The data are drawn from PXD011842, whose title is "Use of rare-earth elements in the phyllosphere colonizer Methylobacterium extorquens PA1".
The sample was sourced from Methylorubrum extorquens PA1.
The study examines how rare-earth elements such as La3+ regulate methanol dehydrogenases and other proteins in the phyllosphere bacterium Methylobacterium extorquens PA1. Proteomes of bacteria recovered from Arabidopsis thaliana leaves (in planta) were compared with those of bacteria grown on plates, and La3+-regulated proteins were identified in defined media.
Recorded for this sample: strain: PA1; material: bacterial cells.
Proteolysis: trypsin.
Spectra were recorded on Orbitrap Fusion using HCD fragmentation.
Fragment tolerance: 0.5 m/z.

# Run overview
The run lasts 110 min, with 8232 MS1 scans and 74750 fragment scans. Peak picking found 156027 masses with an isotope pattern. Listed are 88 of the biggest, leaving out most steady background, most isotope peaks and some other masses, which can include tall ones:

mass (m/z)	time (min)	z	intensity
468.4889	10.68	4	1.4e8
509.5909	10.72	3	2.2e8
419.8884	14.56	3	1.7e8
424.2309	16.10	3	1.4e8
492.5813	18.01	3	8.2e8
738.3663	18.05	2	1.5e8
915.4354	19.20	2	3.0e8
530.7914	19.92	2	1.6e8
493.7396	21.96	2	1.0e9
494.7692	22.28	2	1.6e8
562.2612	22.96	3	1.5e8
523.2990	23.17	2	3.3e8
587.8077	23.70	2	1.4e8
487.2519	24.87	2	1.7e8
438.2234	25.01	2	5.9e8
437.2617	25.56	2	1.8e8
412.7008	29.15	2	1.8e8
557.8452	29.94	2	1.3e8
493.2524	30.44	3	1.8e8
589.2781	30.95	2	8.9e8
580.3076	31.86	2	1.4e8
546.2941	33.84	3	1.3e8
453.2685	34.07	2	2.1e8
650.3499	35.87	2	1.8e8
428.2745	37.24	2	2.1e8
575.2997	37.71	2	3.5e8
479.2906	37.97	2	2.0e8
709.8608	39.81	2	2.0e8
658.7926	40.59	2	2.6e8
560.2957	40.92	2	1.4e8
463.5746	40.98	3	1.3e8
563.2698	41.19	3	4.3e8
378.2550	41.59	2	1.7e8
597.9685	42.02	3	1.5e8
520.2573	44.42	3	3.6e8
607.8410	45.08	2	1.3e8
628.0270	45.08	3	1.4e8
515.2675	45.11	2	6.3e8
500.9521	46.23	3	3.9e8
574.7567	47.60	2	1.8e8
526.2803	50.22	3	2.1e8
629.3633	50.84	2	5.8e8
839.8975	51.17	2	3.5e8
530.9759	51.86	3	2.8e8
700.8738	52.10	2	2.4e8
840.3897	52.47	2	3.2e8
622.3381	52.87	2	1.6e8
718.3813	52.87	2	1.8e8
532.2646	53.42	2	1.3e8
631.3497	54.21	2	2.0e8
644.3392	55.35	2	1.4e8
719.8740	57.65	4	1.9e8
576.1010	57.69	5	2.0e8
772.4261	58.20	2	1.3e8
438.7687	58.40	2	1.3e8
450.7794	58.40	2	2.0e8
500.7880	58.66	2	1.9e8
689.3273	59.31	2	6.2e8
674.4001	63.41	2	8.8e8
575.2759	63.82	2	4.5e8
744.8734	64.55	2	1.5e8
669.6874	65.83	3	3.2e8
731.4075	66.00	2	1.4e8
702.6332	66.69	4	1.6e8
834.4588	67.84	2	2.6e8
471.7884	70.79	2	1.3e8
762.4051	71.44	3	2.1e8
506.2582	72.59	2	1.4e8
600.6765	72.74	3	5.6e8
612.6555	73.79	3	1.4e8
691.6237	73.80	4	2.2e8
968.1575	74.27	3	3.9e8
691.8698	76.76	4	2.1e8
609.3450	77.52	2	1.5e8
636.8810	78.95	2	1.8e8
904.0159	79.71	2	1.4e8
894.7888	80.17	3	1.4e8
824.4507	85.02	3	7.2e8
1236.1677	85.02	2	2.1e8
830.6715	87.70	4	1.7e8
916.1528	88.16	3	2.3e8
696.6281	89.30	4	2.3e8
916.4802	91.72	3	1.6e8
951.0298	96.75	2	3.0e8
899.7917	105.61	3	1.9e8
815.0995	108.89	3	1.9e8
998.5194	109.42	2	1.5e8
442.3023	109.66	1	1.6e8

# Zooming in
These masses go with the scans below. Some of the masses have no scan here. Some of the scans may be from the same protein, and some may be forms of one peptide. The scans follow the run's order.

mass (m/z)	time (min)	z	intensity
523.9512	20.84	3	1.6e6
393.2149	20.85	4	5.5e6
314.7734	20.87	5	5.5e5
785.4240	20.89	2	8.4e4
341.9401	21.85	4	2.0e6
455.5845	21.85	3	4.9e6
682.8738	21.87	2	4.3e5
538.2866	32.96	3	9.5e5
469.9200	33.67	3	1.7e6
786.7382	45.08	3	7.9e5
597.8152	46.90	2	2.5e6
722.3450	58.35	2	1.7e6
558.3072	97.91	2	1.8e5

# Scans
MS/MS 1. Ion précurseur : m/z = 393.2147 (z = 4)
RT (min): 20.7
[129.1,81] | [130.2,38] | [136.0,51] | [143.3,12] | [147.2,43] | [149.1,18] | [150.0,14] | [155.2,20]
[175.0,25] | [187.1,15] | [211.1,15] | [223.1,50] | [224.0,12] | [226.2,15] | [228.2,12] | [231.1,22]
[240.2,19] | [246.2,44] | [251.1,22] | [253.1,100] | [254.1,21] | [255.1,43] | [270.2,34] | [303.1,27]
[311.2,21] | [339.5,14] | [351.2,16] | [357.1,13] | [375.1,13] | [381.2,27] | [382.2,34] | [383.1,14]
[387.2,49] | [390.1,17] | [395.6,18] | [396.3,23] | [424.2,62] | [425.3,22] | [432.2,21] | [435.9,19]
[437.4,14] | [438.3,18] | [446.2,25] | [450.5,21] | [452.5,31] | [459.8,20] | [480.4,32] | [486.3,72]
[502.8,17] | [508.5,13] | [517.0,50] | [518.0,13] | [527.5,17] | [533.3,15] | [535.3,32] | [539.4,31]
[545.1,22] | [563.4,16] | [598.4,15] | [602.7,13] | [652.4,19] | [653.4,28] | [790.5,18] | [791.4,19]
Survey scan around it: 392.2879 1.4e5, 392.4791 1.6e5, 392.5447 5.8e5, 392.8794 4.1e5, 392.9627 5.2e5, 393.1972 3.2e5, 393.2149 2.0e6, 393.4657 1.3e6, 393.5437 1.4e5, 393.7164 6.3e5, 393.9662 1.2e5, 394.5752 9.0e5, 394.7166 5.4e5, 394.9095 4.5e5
Assignment: LRPGIDKHDYEVK [99%]
Protein: Translation initiation factor IF-3 (infC, B7KV98, Methylorubrum extorquens)
Identified fragments: y1 +K 147.2; y2 +V 246.2; y5 +DYE 653.4; y12+++ 486.3; b2 +LR 270.2; b4 +PG 424.2; b6 +ID 652.4; b9++ +KHD 517.0; b10++ +Y 598.4; y1-H2O 129.1; y2-H2O 228.2; Y immonium 136.0; b4 isotope 425.3

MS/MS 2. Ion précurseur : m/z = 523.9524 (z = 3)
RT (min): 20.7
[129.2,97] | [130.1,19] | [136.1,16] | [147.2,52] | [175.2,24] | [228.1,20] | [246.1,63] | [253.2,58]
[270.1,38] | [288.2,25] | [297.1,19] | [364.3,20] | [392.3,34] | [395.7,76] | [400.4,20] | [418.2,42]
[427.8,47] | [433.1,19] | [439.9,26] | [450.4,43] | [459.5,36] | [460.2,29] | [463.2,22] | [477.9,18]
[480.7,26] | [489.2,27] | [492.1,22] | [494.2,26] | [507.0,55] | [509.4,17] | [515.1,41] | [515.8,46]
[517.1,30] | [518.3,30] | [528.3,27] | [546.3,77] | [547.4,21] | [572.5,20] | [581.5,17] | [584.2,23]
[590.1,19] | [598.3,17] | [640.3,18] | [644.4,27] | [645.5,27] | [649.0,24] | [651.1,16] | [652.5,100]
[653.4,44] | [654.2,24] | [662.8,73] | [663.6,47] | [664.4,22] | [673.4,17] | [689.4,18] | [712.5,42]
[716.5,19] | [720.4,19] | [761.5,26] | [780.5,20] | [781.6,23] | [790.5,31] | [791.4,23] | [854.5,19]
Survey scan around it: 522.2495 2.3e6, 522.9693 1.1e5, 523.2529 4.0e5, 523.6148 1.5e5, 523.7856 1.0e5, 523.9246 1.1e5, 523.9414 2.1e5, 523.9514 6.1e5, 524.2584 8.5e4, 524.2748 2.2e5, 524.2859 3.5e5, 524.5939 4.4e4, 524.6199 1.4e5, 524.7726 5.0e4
Same neutral mass as scan 1, in a different charge state and at about the same time. Shared peaks include scan 1's b6, b10++, y1 and y5.
Assignment: LRPGIDKHDYEVK [99%]
Protein: Translation initiation factor IF-3 (infC, B7KV98, Methylorubrum extorquens)
Identified fragments: y1 +K 147.2; y5 653.4; y6 +H 790.5; y6++ 395.7; y11++ 651.1; b6 652.5; b7 +K 780.5; b8++ +H 459.5; b10++ +DY 598.3; b11++ +E 662.8; b12++ +V 712.5; y1-H2O 129.2; b2-NH3 253.2; a5 509.4; b2 or y4++ 270.1; b9++ or y8++ 517.1; parent-H2O+++ 518.3; Y immonium 136.1

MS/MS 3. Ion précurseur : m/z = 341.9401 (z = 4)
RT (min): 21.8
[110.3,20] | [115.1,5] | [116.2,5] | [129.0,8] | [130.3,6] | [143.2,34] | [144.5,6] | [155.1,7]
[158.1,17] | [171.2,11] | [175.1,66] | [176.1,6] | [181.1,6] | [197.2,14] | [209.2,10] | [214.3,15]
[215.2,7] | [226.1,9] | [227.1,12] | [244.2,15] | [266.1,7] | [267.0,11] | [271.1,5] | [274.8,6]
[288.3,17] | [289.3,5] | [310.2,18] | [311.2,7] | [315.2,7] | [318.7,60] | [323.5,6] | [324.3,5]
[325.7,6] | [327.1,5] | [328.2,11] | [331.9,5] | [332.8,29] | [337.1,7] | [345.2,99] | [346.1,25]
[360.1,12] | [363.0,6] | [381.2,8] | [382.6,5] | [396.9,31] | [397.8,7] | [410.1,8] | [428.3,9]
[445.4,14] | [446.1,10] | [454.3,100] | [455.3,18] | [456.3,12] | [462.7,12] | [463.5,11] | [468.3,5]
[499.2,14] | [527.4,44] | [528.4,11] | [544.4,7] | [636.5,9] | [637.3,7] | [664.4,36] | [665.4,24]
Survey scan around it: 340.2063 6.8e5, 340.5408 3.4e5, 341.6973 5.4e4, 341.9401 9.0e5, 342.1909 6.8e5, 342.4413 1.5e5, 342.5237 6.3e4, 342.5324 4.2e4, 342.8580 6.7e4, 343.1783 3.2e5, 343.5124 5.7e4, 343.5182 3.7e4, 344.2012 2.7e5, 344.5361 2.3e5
Assignment: GREIAHQDIGLR [99%]
Protein: Translation initiation factor IF-3 (infC, B7KV98, Methylorubrum extorquens)
Identified fragments: y1 +R 175.1; y2 +L 288.3; y3 +G 345.2; b2 +GR 214.3; b5 +EIA 527.4; b6 +H 664.4; b6++ 332.8; b7++ +Q 396.9; b8++ +D 454.3; b10+++ +IG 360.1; y1-NH3 158.1; y3-NH3 328.2; b2-NH3 197.2; b8-H2O++ 445.4; a3 315.2; a4 428.3; H immonium 110.3; b5 isotope 528.4

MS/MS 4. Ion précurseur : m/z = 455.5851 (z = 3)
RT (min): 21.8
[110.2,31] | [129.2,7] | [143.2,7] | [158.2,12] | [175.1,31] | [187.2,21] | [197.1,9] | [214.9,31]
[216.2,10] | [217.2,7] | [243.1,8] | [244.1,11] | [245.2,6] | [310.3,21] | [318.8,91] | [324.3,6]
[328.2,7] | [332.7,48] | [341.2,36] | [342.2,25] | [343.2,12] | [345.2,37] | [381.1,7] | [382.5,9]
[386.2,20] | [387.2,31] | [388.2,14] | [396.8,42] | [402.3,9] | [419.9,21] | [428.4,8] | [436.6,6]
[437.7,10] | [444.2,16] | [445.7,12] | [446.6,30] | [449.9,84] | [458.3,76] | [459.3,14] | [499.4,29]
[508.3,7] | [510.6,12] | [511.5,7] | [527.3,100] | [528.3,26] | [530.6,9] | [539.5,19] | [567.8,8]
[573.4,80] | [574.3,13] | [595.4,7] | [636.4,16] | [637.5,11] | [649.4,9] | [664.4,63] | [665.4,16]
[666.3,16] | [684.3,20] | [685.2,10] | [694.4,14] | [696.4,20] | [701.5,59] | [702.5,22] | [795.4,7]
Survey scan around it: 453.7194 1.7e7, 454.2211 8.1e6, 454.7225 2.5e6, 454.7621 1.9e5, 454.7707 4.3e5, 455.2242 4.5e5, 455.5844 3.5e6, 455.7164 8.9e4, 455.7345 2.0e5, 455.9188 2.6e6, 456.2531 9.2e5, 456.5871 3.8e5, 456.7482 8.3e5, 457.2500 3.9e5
Same neutral mass as scan 3, in a different charge state and at about the same time. Recurring here: that scan's b5, b6, b6++, b7++, y1 and y3.
Assignment: GREIAHQDIGLR [99%]
Protein: Translation initiation factor IF-3 (infC, B7KV98, Methylorubrum extorquens)
Identified fragments: y1 +R 175.1; y3 +GL 345.2; y4 +I 458.3; y5 +D 573.4; y6 +Q 701.5; y7++ +H 419.9; y11+++ 436.6; b5 527.3; b6 +H 664.4; b6++ 332.7; b7++ +Q 396.8; b10++ +DIG 539.5; y1-NH3 158.2; y3-NH3 328.2; y6-NH3 684.3; b2-NH3 197.1; parent-H2O+++ 449.9; H immonium 110.2; y4 isotope 459.3; b5 isotope 528.3; y5 isotope 574.3; b6 isotope 665.4; y6-NH3 isotope 685.2; y6 isotope 702.5

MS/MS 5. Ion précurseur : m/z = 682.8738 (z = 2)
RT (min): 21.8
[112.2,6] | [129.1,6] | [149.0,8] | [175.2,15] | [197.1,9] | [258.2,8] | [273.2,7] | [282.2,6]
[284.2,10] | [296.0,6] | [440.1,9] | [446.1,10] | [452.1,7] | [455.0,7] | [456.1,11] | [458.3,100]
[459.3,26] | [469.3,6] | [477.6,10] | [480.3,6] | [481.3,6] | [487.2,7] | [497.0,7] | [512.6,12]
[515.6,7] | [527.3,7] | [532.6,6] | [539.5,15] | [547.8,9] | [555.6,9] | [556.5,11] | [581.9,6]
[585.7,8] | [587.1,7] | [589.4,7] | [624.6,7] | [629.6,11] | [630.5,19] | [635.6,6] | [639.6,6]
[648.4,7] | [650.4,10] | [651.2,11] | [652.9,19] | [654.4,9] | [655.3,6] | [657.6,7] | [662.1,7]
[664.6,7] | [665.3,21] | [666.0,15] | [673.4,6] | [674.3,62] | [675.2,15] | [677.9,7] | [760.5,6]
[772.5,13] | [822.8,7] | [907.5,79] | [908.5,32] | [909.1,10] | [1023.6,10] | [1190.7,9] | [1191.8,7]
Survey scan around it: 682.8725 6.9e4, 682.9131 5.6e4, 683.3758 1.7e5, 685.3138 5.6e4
The same neutral mass as scan 4, at another charge and at about the same time. Recurring here: scan 4's b5, b10++, y1 and y4.
Assignment: GREIAHQDIGLR [99%]
Protein: Translation initiation factor IF-3 (infC, B7KV98, Methylorubrum extorquens)
Identified fragments: y1 +R 175.2; y4 +IGL 458.3; y11++ 654.4; b4 456.1; b5 +A 527.3; b8 +HQD 907.5; b10++ +IG 539.5; b11 +L 1190.7; y4-H2O 440.1; b2-NH3 197.1; parent-H2O++ 674.3; y4 isotope 459.3; b8 isotope 908.5; b11 isotope 1191.8

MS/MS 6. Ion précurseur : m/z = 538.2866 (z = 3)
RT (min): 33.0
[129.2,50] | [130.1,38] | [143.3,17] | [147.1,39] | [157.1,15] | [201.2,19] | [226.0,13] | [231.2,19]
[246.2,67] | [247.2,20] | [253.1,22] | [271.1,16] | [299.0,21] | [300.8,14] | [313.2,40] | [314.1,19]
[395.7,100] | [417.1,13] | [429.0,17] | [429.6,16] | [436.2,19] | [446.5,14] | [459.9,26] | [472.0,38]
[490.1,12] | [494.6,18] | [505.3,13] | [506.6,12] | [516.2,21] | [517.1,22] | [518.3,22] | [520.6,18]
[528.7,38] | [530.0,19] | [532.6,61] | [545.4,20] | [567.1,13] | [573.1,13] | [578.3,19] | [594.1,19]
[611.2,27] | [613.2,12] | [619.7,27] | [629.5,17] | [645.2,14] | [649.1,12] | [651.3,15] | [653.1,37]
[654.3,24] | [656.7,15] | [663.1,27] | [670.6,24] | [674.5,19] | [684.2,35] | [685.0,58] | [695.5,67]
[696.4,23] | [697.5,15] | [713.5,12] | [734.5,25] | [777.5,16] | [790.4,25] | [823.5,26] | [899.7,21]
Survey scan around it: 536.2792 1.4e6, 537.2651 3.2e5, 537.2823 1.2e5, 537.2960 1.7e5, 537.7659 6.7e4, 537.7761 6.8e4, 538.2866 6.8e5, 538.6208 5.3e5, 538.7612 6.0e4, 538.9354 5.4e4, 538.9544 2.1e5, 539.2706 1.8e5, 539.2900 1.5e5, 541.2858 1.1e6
Relative to scan 2, the neutral mass is about 43.00 Da heavier. Recurring here: scan 2's y1, y5, y6, y6++ and y11++. Moved by the same mass, divided by the ion's charge: that scan's b6 to 695.5, b7 to 823.5, b10++ to 619.7, b11++ to 684.2.
Assignment: [Carbamyl]-LRPGIDKHDYEVK [80%]
Protein: Translation initiation factor IF-3 (infC, B7KV98, Methylorubrum extorquens), if the peptide is right
Identified fragments: y1 +K 147.1; y2 +V 246.2; y5 +DYE 653.1; y6 +H 790.4; y6++ 395.7; y7++ +K 459.9; y11++ 651.3; b1 +[Carbamyl]-L 157.1; b2 +R 313.2; b6 695.5; b7 +K 823.5; b10++ +HDY 619.7; b11++ +E 684.2; a1 or y1-H2O 129.2; parent-H2O+++ 532.6; b6 isotope 696.4

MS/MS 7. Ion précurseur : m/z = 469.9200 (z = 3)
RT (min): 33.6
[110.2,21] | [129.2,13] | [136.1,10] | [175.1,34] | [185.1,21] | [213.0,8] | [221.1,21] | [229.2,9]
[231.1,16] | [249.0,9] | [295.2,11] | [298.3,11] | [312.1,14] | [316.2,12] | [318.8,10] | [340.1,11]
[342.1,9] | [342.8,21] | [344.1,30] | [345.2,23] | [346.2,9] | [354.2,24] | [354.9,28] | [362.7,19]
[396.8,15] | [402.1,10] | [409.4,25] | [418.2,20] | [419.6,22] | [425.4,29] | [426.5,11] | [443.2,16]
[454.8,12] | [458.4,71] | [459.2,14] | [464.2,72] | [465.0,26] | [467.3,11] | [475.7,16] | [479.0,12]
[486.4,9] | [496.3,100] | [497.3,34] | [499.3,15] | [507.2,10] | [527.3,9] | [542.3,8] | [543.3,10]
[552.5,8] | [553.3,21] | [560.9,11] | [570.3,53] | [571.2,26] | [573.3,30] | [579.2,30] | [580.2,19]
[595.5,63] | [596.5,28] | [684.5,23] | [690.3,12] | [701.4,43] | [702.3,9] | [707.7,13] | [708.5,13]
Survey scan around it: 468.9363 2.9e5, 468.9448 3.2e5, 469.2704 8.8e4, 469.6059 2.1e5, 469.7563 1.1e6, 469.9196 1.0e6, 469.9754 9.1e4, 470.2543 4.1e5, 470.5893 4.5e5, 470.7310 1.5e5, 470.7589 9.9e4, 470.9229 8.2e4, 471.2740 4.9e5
Assignment: [Carbamyl]-GREIAHQDIGLR [45%]
Protein: Translation initiation factor IF-3 (infC, B7KV98, Methylorubrum extorquens), if the peptide is right
Identified fragments: y1 +R 175.1; y4 +IGL 458.4; y5 +D 573.3; y6 +Q 701.4; b2++ +[Carbamyl]-GR 129.2; b4 +EI 499.3; b5 +A 570.3; b6++ +H 354.2; b7++ +Q 418.2; b8++ +D 475.7; b10++ +IG 560.9; b5-NH3 553.3; parent-H2O+++ 464.2; y4 isotope 459.2; b5 isotope 571.2; y6 isotope 702.3

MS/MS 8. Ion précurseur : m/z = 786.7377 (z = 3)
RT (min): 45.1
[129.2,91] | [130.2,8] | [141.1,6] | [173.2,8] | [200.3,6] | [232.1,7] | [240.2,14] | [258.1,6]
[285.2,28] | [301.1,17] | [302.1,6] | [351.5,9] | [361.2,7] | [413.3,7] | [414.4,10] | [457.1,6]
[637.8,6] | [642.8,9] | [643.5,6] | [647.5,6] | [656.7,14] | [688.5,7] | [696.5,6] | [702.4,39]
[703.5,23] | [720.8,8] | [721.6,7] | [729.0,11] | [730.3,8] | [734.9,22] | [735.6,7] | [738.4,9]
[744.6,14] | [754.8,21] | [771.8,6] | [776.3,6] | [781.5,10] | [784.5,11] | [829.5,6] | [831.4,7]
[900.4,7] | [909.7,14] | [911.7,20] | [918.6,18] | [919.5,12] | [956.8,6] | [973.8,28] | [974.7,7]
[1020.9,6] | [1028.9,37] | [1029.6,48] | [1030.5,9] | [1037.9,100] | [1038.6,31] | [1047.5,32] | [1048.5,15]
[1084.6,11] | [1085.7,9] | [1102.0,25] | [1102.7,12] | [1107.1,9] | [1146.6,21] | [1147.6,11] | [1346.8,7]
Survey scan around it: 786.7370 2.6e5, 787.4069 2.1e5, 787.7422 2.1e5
Assignment: [Carbamidomethyl]-VKQETQEIAKVESEPMLEGR [85%]
Protein: Translation initiation factor IF-3 (infC, B7KV98, Methylorubrum extorquens)
Identified fragments: y2 +GR 232.1; y3 +E 361.2; y6 +PML 702.4; y7 +E 831.4; y8 +S 918.6; y9 +E 1047.5; y10 +V 1146.6; y11++ +K 637.8; y17++ 973.8; y18++ +Q 1037.9; y19++ +K 1102.0; y19+++ 734.9; b2 +[Carbamidomethyl]-VK 285.2; b3 +Q 413.3; b5 +ET 643.5; b9 1084.6; b11++ +KV 656.7; b11-H2O++ 647.5; a1 129.2; b19+++ or y19-H2O+++ 729.0; y6 isotope 703.5; y8 isotope 919.5; y9 isotope 1048.5; y10 isotope 1147.6

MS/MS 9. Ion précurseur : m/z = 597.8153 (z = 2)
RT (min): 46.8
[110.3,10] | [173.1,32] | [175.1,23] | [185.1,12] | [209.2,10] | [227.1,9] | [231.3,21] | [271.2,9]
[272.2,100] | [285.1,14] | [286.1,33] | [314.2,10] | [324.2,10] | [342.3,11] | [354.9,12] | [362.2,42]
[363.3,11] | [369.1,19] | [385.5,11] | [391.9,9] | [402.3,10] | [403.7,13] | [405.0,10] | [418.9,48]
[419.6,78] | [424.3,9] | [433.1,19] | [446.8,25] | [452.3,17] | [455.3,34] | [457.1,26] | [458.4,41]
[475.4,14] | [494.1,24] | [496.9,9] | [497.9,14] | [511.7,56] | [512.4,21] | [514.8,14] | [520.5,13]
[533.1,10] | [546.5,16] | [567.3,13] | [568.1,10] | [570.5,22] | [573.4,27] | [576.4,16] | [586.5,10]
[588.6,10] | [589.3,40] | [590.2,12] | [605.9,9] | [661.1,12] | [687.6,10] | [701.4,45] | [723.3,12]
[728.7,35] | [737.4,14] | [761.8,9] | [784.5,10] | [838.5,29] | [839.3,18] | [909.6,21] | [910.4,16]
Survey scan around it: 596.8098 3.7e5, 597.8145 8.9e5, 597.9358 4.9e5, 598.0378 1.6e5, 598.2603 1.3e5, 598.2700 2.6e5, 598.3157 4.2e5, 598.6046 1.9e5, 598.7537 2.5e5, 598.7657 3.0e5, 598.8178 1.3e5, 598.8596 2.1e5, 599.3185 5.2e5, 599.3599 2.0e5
Against scan 5, this peptide measures about 170.12 Da lighter. Shared peaks include scan 5's y1 and y4. Moved by the same mass: that scan's b4 to 286.1 (b2 here), b8 to 737.4 (b6 here).
Assignment: [Carbamyl]-EIAHQDIGLR [85%]
Protein: Translation initiation factor IF-3 (infC, B7KV98, Methylorubrum extorquens)
Identified fragments: y1 +R 175.1; y4 +IGL 458.4; y5 +D 573.4; y6 +Q 701.4; y7 +H 838.5; y7++ 419.6; y8 +A 909.6; y8++ 455.3; y9++ +I 511.7; b1 +[Carbamyl]-E 173.1; b2 +I 286.1; b4 +AH 494.1; b6 +QD 737.4; y2-NH3 271.2; y7 isotope 839.3

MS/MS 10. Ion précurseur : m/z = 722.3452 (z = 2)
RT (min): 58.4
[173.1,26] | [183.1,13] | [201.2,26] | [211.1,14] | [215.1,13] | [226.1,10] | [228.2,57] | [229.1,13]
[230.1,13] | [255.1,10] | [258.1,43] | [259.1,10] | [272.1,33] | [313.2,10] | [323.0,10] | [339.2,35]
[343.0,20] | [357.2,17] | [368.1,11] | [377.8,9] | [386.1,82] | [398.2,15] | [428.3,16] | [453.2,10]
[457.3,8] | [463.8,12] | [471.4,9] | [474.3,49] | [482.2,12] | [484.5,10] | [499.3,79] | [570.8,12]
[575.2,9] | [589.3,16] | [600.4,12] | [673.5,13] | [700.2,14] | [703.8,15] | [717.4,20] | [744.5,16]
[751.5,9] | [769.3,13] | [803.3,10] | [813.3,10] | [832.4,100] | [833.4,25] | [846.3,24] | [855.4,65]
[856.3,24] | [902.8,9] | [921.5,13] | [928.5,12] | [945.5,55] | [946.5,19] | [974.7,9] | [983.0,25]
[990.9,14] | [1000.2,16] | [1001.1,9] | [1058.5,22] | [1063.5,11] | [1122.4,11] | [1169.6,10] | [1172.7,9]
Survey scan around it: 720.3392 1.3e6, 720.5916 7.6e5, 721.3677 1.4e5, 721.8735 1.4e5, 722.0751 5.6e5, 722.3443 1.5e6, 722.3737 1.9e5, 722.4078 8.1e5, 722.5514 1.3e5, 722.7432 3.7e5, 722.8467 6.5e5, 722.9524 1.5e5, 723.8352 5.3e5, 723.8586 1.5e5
Assignment: [Carbamyl]-DVQLIDQDGQNR [80%]
Protein: Translation initiation factor IF-3 (infC, B7KV98, Methylorubrum extorquens), if the peptide is right
Identified fragments: y4 474.3; y5 +D 589.3; y6 +Q 717.4; y7 +D 832.4; y8 +I 945.5; y9 +L 1058.5; b2 +[Carbamyl]-DV 258.1; b3 +Q 386.1; b4 +L 499.3; b7 +IDQ 855.4; y2-NH3 272.1; y8-NH3 928.5; y10-NH3 1169.6; b3-H2O 368.1; b4-NH3 482.2; a4 471.4; y7 isotope 833.4; b7 isotope 856.3; y8 isotope 946.5

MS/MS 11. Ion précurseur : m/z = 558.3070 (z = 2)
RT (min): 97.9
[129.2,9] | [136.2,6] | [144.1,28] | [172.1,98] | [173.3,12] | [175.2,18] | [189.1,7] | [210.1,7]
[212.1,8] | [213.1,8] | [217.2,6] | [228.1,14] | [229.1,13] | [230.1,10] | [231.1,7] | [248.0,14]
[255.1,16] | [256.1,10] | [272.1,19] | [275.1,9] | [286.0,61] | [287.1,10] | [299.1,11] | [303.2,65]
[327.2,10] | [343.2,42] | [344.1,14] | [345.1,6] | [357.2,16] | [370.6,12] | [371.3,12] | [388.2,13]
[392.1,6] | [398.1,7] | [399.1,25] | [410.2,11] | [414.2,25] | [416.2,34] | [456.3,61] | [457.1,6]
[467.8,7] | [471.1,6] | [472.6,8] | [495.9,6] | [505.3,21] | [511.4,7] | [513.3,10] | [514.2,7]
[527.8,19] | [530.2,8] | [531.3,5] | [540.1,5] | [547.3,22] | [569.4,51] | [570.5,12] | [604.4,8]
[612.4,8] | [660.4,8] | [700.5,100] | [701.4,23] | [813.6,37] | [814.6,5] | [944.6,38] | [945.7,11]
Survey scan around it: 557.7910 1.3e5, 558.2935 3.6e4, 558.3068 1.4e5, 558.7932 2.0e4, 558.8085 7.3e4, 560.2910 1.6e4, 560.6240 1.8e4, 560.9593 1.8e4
Assignment: [Carbamyl]-QMIMILAPR [90%]
Protein: Translation initiation factor IF-3 (infC, B7KV98, Methylorubrum extorquens)
Identified fragments: y1 +R 175.2; y2 +P 272.1; y3 +A 343.2; y4 +L 456.3; y5 +I 569.4; y6 +M 700.5; y7 +I 813.6; y8 +M 944.6; b1 +[Carbamyl]-Q 172.1; b2 +M 303.2; b3 +I 416.2; b4 +M 547.3; b5 +I 660.4; b2-NH3 286.0; b3-H2O 398.1; b3-NH3 399.1; b4-NH3 530.2; a1 144.1; a2 275.1; a3 388.2; y4 isotope 457.1; y5 isotope 570.5; y6 isotope 701.4; y7 isotope 814.6; y8 isotope 945.7

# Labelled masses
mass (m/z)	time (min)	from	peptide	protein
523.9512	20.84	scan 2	LRPGIDKHDYEVK	infC
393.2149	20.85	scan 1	LRPGIDKHDYEVK	infC
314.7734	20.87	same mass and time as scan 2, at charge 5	LRPGIDKHDYEVK	infC
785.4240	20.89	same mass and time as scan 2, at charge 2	LRPGIDKHDYEVK	infC
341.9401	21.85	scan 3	GREIAHQDIGLR	infC
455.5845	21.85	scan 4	GREIAHQDIGLR	infC
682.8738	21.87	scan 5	GREIAHQDIGLR	infC
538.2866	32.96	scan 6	[Carbamyl]-LRPGIDKHDYEVK (uncertain)	infC, if the peptide is right
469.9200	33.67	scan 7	[Carbamyl]-GREIAHQDIGLR (only a guess)	infC, if the peptide is right
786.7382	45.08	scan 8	[Carbamidomethyl]-VKQETQEIAKVESEPMLEGR	infC
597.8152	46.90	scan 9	[Carbamyl]-EIAHQDIGLR	infC
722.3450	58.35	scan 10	[Carbamyl]-DVQLIDQDGQNR (uncertain)	infC, if the peptide is right
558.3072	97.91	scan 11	[Carbamyl]-QMIMILAPR	infC

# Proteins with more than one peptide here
- Scans 1, 2, 3, 4, 5, 8, 9 and 11: 5 peptides of Translation initiation factor IF-3 (infC, B7KV98, Methylorubrum extorquens). These scans cover residues 95-107, 129-140 and 145-173 of its 173 residues. Scans 6, 7 and 10 may belong here too.